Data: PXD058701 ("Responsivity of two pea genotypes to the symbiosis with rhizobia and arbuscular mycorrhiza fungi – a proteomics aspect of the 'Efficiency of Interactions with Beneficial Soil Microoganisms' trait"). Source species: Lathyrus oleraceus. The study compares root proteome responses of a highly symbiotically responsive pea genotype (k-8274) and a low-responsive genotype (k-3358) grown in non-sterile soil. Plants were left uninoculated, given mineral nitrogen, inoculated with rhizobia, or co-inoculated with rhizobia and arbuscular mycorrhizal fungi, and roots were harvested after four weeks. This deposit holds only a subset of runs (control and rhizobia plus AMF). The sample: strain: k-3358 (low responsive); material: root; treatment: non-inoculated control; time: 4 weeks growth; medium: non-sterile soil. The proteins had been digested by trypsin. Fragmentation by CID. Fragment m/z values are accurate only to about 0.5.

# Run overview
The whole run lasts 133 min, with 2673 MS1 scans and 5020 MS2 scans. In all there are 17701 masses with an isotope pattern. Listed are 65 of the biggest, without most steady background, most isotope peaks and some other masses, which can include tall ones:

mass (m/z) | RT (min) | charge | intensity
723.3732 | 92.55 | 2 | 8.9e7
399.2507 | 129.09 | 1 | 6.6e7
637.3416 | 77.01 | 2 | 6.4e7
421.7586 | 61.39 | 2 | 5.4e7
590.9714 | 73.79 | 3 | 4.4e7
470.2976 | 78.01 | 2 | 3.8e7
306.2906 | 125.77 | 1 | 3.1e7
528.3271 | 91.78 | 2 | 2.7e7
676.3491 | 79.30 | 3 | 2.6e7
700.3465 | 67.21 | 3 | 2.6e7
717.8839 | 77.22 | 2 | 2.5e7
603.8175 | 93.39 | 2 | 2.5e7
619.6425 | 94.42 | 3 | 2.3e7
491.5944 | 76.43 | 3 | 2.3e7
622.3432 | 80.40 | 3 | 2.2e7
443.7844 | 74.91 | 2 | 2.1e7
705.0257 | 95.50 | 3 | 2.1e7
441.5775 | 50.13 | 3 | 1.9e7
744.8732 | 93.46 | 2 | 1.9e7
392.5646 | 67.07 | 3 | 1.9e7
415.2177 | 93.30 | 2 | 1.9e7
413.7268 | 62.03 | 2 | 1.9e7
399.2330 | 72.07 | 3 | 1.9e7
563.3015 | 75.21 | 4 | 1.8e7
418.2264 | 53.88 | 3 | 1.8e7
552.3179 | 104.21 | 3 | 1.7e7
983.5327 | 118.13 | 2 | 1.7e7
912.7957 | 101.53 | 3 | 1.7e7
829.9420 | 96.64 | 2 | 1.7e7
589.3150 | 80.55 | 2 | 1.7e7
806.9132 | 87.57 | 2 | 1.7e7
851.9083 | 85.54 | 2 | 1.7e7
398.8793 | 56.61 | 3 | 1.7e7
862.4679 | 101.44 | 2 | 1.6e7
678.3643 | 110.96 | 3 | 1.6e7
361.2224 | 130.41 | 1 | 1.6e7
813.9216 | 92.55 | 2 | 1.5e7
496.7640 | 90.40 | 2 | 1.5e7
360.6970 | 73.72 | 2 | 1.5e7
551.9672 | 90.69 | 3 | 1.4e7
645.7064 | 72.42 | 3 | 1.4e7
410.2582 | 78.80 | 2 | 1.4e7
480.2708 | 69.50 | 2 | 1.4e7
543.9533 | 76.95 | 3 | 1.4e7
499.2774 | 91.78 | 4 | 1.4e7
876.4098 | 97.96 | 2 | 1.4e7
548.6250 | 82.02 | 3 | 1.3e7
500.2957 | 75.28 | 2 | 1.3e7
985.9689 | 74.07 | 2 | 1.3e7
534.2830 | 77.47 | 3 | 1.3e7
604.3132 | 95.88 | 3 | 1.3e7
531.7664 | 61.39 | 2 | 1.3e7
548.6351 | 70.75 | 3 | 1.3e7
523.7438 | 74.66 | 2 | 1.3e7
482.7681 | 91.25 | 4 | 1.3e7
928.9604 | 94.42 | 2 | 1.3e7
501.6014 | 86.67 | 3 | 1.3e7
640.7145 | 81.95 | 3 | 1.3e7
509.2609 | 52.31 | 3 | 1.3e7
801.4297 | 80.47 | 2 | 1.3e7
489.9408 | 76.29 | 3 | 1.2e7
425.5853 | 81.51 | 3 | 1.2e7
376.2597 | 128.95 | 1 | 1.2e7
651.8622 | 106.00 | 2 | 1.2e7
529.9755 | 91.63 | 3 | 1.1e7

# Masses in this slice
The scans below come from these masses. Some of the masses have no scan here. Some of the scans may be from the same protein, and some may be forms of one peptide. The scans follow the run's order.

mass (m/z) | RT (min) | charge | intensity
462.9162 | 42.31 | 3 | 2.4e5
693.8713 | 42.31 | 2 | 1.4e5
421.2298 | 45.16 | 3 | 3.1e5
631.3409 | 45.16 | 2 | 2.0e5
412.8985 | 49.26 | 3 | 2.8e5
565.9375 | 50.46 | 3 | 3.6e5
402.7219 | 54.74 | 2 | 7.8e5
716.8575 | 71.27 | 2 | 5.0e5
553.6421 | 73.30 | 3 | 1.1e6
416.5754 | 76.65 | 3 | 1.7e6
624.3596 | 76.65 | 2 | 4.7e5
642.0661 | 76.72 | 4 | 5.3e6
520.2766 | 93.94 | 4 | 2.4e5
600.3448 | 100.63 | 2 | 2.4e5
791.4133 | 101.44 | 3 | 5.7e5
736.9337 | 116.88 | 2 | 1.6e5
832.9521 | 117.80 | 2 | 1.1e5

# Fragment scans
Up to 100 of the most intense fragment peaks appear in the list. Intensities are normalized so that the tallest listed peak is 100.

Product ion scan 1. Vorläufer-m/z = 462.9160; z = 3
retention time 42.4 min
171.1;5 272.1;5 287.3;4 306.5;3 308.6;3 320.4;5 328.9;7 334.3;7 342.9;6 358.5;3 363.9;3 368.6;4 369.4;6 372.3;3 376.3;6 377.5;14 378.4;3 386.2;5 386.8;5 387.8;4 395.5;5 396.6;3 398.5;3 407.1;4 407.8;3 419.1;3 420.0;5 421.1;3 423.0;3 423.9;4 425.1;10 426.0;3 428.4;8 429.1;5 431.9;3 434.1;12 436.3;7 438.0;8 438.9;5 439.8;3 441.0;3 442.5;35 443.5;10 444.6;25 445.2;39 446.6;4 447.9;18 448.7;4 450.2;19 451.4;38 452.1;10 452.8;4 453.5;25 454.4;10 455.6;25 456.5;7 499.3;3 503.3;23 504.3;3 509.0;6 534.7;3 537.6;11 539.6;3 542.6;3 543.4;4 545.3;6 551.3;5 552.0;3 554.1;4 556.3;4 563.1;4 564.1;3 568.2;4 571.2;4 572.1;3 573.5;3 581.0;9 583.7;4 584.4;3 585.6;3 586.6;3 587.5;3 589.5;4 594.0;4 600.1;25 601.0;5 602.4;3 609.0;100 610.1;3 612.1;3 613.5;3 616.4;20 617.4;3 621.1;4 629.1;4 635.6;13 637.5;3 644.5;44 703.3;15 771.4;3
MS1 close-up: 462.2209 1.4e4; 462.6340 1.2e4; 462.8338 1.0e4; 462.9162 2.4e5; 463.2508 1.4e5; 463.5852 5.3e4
Assignments:
503.3	y4
616.4	y5 +I
703.3	y6 +S
609.0	y10++
644.5	y11++ +A
171.1	b2 +VA
556.3	b5 +DRN
771.4	b7 +QS
425.1	b4-NH3
377.5	b7-H2O++ or b7-NH3++
442.5	b4 or b8++
426.0	b4-NH3 M+1
504.3	y4 M+1
617.4	y5 M+1
Match: VADRNQSIEQVK (99%)
Source protein: Succinate--CoA ligase [ADP-forming] subunit beta, mitochondrial (KIW84_061735, A0A9D4W4K5)

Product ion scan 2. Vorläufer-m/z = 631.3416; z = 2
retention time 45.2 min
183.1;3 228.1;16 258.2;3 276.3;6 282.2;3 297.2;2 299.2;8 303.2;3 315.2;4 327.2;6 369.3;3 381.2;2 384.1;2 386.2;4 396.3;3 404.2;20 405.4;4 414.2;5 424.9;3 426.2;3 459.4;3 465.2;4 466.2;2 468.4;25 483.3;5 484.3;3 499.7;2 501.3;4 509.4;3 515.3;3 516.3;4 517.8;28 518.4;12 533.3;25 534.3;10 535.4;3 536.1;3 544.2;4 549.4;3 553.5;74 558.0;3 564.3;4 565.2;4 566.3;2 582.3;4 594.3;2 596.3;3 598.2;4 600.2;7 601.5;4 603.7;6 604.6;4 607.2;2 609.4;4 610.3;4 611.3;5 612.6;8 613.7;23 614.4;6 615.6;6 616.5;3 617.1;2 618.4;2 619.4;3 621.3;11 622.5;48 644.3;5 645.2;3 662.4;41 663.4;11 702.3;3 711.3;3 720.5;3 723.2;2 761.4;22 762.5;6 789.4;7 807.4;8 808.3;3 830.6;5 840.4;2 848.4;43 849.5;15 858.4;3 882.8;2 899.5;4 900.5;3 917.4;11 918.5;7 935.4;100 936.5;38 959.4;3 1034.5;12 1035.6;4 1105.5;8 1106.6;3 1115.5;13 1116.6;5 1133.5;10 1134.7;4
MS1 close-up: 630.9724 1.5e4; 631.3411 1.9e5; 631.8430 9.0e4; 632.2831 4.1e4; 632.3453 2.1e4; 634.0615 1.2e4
Assignments:
303.2	y2 +RK
404.2	y3 +T
533.3	y4 +E
662.4	y5 +E
761.4	y6 +V
848.4	y7 +S
935.4	y8 +S
468.4	y8++
1034.5	y9 +V
517.8	y9++
1105.5	y10 +A
553.5	y10++
228.1	b3 +GVA
327.2	b4 +V
414.2	b5 +S
501.3	b6 +S
858.4	b9 +VEE
959.4	b10 +T
1115.5	b11 +R
515.3	y4-H2O
516.3	y4-NH3
644.3	y5-H2O
917.4	y8-H2O
396.3	b5-H2O
483.3	b6-H2O
582.3	b7-H2O
711.3	b8-H2O
840.4	b9-H2O
299.2	a4
622.5	precursor-H2O++
405.4	y3 M+1
534.3	y4 M+1
663.4	y5 M+1
762.5	y6 M+1
849.5	y7 M+1
918.5	y8-H2O M+1
936.5	y8 M+1
1035.6	y9 M+1
1106.6	y10 M+1
1116.6	b11 M+1
Match: GVAVSSVEETRK (99%)
Source protein: Succinate--CoA ligase [ADP-forming] subunit beta, mitochondrial (KIW84_061735, A0A9D4W4K5)

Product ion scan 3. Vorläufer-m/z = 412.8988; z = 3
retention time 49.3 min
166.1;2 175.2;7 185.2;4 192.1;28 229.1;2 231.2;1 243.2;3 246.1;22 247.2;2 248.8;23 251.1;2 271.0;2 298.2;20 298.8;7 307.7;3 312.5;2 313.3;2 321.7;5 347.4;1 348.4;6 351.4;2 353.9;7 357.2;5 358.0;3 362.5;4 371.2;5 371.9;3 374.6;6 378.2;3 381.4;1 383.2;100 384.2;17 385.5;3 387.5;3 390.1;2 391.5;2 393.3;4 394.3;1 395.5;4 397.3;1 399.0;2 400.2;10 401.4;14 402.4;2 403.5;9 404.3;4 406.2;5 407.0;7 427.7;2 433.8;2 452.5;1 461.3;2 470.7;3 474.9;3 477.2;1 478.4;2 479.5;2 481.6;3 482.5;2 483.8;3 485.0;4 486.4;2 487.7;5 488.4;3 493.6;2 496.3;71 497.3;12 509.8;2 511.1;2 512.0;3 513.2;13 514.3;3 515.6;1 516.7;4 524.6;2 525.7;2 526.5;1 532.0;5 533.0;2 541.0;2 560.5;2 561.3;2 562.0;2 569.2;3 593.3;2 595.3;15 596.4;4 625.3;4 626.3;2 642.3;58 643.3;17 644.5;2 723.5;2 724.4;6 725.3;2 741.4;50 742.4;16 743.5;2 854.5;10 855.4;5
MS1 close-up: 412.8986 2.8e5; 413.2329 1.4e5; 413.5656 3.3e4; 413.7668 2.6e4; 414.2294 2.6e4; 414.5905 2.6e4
Assignments:
175.2	y1 +R
246.1	y2 +A
383.2	y3 +H
192.1	y3++
496.3	y4 +L
248.8	y4++
741.4	b6
371.2	b6++
854.5	b7 +L
400.2	a3
384.2	y3 M+1
497.3	y4 M+1
742.4	b6 M+1
855.4	b7 M+1
Match: LKWTPDLHAR (50%); else another sequence or form (50%)
Source protein: HTH myb-type domain-containing protein (KIW84_057208, A0A9D5ANI7), if the peptide is right

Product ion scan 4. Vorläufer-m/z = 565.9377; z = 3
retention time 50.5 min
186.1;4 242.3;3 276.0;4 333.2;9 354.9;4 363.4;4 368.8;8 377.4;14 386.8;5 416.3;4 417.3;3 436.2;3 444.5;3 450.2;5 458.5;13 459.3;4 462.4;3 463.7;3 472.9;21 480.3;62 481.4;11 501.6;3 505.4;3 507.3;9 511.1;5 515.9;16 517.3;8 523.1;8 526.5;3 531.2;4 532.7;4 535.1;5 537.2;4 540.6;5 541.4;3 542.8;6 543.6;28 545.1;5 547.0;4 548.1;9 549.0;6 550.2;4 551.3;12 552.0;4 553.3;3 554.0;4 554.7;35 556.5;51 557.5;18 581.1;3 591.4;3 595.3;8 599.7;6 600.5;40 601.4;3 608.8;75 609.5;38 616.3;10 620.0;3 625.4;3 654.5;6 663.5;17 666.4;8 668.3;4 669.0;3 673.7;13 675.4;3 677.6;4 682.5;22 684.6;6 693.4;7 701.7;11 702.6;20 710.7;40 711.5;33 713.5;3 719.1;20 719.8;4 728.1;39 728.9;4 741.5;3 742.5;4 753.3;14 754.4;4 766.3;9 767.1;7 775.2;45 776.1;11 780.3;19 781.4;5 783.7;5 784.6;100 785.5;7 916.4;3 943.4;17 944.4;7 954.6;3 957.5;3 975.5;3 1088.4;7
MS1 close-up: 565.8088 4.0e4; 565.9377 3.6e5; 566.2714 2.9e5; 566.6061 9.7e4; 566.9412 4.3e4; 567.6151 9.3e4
Assignments:
333.2	y3 +GKE
480.3	y4 +F
595.3	y5 +D
666.4	y6 +A
780.3	y7 +N
943.4	y8 +Y
663.5	y12++
728.1	y13++ +E
784.6	y14++ +L
242.3	b2 +KL
616.3	b6
753.3	b7 +H
377.4	b7++
916.4	b8 +Y
515.9	b9++ +N
551.3	b10++ +A
608.8	b11++ +D
682.5	b12++ +F
710.7	b13++ +G
775.2	b14++ +K
481.4	y4 M+1
754.4	b7 M+1
781.4	y7 M+1
944.4	y8 M+1
Match: KLESSAHYNADFGKE (99%)
Source protein: 26S proteasome regulatory subunit S10B B (KIW84_050505, A0A9D4WJW7)

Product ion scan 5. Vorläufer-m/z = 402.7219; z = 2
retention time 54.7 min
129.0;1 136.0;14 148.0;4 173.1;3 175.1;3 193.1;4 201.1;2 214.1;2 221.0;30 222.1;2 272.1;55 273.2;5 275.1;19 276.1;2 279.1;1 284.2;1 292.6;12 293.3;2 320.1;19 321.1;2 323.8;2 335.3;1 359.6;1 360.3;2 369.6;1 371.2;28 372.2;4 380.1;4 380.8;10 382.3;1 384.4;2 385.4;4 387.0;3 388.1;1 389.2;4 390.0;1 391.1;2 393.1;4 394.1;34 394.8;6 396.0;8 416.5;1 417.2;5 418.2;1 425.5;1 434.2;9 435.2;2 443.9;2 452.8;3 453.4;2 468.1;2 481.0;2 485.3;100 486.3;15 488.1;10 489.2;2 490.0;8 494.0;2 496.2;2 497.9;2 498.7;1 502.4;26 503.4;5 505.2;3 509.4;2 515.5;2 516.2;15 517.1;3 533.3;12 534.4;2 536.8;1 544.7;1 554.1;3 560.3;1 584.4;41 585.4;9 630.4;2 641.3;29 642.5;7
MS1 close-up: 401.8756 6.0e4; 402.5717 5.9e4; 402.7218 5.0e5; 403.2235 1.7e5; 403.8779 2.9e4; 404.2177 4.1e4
Assignments:
175.1	y1 +R
272.1	y2 +P
371.2	y3 +V
485.3	y4 +N
584.4	y5 +V
292.6	y5++
641.3	y6 +G
221.0	b2 +YG
320.1	b3 +V
434.2	b4 +N
533.3	b5 +V
417.2	b4-NH3
516.2	b5-NH3
193.1	a2
505.2	a5
394.1	precursor-H2O++
372.2	y3 M+1
418.2	b4-NH3 M+1
435.2	b4 M+1
486.3	y4 M+1
517.1	b5-NH3 M+1
534.4	b5 M+1
585.4	y5 M+1
642.5	y6 M+1
Match: YGVNVPR (99%)
Source protein: Succinate--CoA ligase [ADP-forming] subunit beta, mitochondrial (KIW84_061735, A0A9D4W4K5)

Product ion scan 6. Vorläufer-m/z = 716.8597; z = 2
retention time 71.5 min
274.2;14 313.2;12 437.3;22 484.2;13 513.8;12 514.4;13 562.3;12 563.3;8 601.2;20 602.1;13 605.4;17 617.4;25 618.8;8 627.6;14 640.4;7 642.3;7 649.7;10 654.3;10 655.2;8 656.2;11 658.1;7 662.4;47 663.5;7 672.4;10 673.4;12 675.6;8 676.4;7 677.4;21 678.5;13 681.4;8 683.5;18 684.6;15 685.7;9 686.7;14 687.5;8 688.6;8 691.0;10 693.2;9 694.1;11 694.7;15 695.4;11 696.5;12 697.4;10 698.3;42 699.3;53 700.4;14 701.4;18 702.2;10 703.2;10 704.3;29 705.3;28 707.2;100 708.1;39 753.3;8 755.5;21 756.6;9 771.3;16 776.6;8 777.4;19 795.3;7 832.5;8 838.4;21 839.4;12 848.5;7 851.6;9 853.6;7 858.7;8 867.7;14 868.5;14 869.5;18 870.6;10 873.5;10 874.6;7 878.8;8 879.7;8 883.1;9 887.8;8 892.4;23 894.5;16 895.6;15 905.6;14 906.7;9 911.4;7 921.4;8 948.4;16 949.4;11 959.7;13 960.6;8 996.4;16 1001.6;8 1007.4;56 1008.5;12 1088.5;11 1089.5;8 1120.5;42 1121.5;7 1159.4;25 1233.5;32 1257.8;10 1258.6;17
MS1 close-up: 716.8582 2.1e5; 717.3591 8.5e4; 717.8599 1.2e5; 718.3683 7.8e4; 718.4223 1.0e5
Assignments:
274.2	y2 +VR
437.3	y3 +Y
605.4	y5 +PA
662.4	y6 +G
777.4	y7 +D
892.4	y8 +D
1007.4	y9 +D
1120.5	y10 +L
1233.5	y11 +L
617.4	y11++
681.4	y12++ +Q
313.2	b3 +AQL
771.3	b7
996.4	b10 +GPA
1258.6	b12 +YV
753.3	b7-H2O
663.5	y6 M+1
1008.5	y9 M+1
1121.5	y10 M+1
Match: AQLLDDDGPAYVR (99%)
Source protein: V-type proton ATPase subunit H (KIW84_042760, A0A9D5AQX7)

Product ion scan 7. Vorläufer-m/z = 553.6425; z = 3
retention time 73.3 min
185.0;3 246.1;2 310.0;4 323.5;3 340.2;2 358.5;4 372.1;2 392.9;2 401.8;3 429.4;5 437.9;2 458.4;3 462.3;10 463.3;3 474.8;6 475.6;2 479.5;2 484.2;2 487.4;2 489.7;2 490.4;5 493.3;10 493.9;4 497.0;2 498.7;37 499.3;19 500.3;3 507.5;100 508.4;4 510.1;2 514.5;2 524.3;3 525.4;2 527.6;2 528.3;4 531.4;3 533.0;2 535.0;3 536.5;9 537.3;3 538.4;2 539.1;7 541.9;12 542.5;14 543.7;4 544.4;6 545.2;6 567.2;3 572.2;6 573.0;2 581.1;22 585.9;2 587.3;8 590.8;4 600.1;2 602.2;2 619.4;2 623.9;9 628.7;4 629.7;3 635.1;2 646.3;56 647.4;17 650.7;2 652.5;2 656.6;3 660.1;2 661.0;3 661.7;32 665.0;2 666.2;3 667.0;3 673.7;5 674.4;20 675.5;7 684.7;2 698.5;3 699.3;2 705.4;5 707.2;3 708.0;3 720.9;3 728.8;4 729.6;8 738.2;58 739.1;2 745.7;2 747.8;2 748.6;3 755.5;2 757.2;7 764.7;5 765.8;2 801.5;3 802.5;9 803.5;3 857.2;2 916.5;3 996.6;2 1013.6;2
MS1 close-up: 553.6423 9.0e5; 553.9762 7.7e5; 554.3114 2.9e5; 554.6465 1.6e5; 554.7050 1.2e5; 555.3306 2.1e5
Assignments:
246.1	y2 +VK
458.4	y4 +LV
587.3	y5 +E
674.4	y6 +S
802.5	y7 +Q
401.8	y7++
916.5	y8 +N
1013.6	y9 +P
507.5	y9++
581.1	y10++ +F
738.2	y13++ +KDA
499.3	b5
646.3	b6 +F
493.3	b9++ +PNQ
500.3	b5 M+1
647.4	b6 M+1
675.5	y6 M+1
803.5	y7 M+1
Match: AIKDAFPNQSELVVK (99%)
Source protein: Succinate--CoA ligase [ADP-forming] subunit beta, mitochondrial (KIW84_061735, A0A9D4W4K5)

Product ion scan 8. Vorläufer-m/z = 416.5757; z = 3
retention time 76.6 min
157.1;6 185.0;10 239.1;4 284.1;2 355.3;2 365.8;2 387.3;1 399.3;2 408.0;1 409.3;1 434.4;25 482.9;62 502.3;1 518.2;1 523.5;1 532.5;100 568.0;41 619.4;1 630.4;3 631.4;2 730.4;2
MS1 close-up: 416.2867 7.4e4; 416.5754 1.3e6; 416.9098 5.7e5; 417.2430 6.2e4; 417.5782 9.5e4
Assignments:
730.4	y6
434.4	y7++ +H
482.9	y8++ +P
532.5	y9++ +V
355.3	y9+++
568.0	y10++ +A
185.0	b2 +LA
Match: LAVPHVEDIVR (99%)
Source protein: Pyruvate dehydrogenase E1 component subunit beta (KIW84_035897, A0A9D5B6B2)

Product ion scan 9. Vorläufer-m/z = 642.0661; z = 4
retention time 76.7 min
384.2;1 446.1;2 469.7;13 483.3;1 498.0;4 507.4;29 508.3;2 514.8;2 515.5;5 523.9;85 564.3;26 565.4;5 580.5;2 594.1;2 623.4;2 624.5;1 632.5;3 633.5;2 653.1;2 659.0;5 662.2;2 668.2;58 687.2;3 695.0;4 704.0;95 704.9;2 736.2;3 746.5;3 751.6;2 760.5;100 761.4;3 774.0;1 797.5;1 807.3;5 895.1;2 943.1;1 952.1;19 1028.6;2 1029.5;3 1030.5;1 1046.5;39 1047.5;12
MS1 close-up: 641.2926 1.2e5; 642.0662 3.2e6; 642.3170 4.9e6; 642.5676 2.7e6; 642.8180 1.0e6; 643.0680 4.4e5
Assignments:
687.2	y12++
507.4	y13+++ +M[Oxidation]
704.0	b13++
695.0	b13-H2O++
523.9	y9++ or b10++
760.5	y13++ or b14++
1046.5	y9 or b10
Match: IASAPNDFTEM[Oxidation]VNIGMRLEEGVR (60%); else another sequence or form (40%)
Source protein: Uncharacterized protein (KIW84_034024, A0A9D5B3Y1), if the peptide is right

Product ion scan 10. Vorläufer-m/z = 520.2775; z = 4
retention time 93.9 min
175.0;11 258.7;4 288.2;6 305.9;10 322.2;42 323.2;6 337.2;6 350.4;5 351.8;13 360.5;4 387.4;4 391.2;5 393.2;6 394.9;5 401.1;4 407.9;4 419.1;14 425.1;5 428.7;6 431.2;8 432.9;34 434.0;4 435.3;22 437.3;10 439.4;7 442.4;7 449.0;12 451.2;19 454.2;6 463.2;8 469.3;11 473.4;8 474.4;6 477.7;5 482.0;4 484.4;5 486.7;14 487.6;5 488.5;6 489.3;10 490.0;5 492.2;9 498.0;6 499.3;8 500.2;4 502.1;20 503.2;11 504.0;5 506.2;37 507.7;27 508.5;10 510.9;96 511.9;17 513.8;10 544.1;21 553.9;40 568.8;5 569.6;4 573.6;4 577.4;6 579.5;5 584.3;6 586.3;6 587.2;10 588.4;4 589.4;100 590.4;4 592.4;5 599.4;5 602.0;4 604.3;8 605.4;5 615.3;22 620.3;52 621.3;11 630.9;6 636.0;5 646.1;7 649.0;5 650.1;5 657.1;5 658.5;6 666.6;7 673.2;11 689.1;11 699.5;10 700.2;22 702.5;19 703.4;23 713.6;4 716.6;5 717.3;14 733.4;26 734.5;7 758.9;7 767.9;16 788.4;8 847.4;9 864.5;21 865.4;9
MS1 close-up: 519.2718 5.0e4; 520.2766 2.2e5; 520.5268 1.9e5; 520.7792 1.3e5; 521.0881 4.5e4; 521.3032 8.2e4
Assignments:
702.5	y6
351.8	y6++
489.3	y8++ +KF
553.9	y9++ +E
589.4	y10++ +A
703.4	y12++ +DL
767.9	y13++ +E
673.2	b7
788.4	b8 +D
451.2	b9++ +L
486.7	b10++ +A
615.3	b12++ +EK
689.1	b13++ +F
492.2	b14+++ +P
Match: KGGTSIEDLAEKFPDMIVK (99%)
Source protein: Succinate--CoA ligase [ADP-forming] subunit beta, mitochondrial (KIW84_061735, A0A9D4W4K5)

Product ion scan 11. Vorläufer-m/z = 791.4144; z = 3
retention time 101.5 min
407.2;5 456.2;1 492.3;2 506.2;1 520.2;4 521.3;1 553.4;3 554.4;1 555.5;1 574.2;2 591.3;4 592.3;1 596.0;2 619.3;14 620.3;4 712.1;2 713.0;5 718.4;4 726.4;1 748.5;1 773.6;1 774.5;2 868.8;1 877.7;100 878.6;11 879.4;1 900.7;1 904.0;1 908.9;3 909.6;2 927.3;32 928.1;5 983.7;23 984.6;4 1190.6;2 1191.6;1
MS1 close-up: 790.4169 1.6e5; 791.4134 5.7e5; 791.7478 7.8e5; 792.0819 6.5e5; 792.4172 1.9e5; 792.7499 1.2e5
Assignments:
1190.6	y11
877.7	y16++
927.3	y17++ +V
983.7	y18++ +I
718.4	y19+++ +W
407.2	b3 +YGW
520.2	b4 +I
619.3	b5 +V
553.4	y5-H2O
591.3	a5
521.3	b4 M+1
554.4	y5-H2O M+1
620.3	b5 M+1
1191.6	y11 M+1
Match: YGWIVPAYTMPADAQHIAVLR (90%)
Source protein: Glutamate decarboxylase (KIW84_013454, A0A9D5BKE5)

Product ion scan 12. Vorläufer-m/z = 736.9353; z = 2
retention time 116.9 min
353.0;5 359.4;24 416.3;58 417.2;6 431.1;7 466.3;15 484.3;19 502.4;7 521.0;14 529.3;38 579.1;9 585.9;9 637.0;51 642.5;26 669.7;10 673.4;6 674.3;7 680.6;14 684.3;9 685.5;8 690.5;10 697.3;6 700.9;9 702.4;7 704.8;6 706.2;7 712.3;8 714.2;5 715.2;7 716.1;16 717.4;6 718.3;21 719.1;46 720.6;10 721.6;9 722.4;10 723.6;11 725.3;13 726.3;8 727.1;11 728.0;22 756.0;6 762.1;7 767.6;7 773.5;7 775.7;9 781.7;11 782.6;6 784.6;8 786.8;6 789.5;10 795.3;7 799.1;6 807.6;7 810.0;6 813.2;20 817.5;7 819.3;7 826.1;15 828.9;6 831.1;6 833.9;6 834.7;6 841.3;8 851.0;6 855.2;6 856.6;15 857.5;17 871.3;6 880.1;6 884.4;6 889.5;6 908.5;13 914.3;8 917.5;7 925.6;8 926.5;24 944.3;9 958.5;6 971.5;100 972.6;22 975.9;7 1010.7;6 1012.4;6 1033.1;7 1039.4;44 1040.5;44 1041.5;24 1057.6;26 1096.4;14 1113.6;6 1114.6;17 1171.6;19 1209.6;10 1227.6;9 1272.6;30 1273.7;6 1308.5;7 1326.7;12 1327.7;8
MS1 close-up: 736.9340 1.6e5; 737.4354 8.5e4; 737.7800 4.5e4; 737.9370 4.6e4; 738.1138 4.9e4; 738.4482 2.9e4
Assignments:
359.4	y3 +LVK
416.3	y4 +G
529.3	y5 +I
642.5	y6 +L
856.6	y8 +DV
971.5	y9 +D
1171.6	y11 +SI
1272.6	y12 +T
637.0	y12++
502.4	b5
1057.6	b10
1114.6	b11 +G
1227.6	b12 +L
1326.7	b13 +V
484.3	b5-H2O
714.2	b7-H2O
926.5	b9-H2O
728.0	precursor-H2O++
417.2	y4 M+1
972.6	y9 M+1
1273.7	y12 M+1
1327.7	b13 M+1
Match: SITSIDDVLIGLVK (99%)
Source protein: V-type proton ATPase subunit H (KIW84_042760, A0A9D5AQX7)

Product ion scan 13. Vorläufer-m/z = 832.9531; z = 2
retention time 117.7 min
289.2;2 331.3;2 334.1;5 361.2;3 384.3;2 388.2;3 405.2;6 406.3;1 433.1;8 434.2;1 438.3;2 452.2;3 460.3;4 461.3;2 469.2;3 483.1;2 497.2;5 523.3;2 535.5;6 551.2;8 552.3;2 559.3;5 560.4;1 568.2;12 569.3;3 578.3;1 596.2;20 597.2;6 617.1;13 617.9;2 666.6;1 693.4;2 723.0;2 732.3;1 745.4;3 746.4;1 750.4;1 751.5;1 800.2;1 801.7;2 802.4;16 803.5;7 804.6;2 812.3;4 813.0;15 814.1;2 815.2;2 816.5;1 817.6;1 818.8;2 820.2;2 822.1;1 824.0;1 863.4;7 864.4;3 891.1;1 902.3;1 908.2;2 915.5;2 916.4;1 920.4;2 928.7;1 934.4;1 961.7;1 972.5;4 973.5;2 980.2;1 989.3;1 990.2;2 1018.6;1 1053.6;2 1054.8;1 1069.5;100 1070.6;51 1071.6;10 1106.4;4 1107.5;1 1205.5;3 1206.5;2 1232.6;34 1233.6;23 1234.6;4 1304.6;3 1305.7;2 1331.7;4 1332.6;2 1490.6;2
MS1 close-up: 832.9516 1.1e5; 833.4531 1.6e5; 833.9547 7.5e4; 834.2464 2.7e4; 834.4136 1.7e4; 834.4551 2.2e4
Assignments:
361.2	y2 +WR
460.3	y3 +V
559.3	y4 +V
745.4	y5 +W
802.4	y6 +G
972.5	y8 +GI
1069.5	y9 +P
1232.6	y10 +Y
617.1	y10++
1331.7	y11 +V
334.1	b3 +YGL
433.1	b4 +V
596.2	b5 +Y
863.4	b8 +PGI
1106.4	b10 +GW
1205.5	b11 +V
1304.6	b12 +V
405.2	a4
568.2	a5
434.2	b4 M+1
560.4	y4 M+1
597.2	b5 M+1
746.4	y5 M+1
803.5	y6 M+1
864.4	b8 M+1
973.5	y8 M+1
1070.6	y9 M+1
1107.5	b10 M+1
1206.5	b11 M+1
1233.6	y10 M+1
1305.7	b12 M+1
1332.6	y11 M+1
Match: YGLVYPGIGWVVWR (99%)
Source protein: Glutamate decarboxylase (KIW84_013454, A0A9D5BKE5)

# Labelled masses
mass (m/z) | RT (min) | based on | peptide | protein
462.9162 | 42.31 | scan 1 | VADRNQSIEQVK | Succinate--CoA ligase [ADP-forming] subunit beta, mitochondrial (A0A9D4W4K5)
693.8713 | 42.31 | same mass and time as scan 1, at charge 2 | VADRNQSIEQVK | Succinate--CoA ligase [ADP-forming] subunit beta, mitochondrial (A0A9D4W4K5)
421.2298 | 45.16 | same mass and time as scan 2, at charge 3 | GVAVSSVEETRK | Succinate--CoA ligase [ADP-forming] subunit beta, mitochondrial (A0A9D4W4K5)
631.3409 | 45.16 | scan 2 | GVAVSSVEETRK | Succinate--CoA ligase [ADP-forming] subunit beta, mitochondrial (A0A9D4W4K5)
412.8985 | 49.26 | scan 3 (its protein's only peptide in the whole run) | LKWTPDLHAR (only a guess) | HTH myb-type domain-containing protein (A0A9D5ANI7), if the peptide is right (rests on one peptide)
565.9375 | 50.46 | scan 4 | KLESSAHYNADFGKE | 26S proteasome regulatory subunit S10B B (A0A9D4WJW7)
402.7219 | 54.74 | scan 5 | YGVNVPR | Succinate--CoA ligase [ADP-forming] subunit beta, mitochondrial (A0A9D4W4K5)
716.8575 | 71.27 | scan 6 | AQLLDDDGPAYVR | V-type proton ATPase subunit H (A0A9D5AQX7)
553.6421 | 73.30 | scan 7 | AIKDAFPNQSELVVK | Succinate--CoA ligase [ADP-forming] subunit beta, mitochondrial (A0A9D4W4K5)
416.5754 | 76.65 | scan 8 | LAVPHVEDIVR | Pyruvate dehydrogenase E1 component subunit beta (A0A9D5B6B2)
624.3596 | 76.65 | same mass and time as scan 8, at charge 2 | LAVPHVEDIVR | Pyruvate dehydrogenase E1 component subunit beta (A0A9D5B6B2)
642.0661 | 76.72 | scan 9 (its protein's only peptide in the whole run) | IASAPNDFTEM[Oxidation]VNIGMRLEEGVR (uncertain) | Uncharacterized protein (A0A9D5B3Y1), if the peptide is right (rests on one peptide)
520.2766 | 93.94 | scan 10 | KGGTSIEDLAEKFPDMIVK | Succinate--CoA ligase [ADP-forming] subunit beta, mitochondrial (A0A9D4W4K5)
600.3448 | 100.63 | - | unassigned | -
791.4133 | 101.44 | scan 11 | YGWIVPAYTMPADAQHIAVLR | Glutamate decarboxylase (A0A9D5BKE5)
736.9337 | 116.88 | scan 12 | SITSIDDVLIGLVK | V-type proton ATPase subunit H (A0A9D5AQX7)
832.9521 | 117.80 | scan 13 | YGLVYPGIGWVVWR | Glutamate decarboxylase (A0A9D5BKE5)

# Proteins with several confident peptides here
- Scans 1, 2, 5, 7 and 10: 5 peptides of Succinate--CoA ligase [ADP-forming] subunit beta, mitochondrial (KIW84_061735, A0A9D4W4K5). These scans cover residues 42-75, 163-181 and 206-217 of its 421 residues.
- Scans 6 and 12: 2 peptides of V-type proton ATPase subunit H (KIW84_042760, A0A9D5AQX7). These scans cover residues 47-59 and 154-167 of its 452 residues.
- Scans 11 and 13: 2 peptides of Glutamate decarboxylase (KIW84_013454, A0A9D5BKE5). These scans cover residues 281-294 and 401-421 of its 499 residues.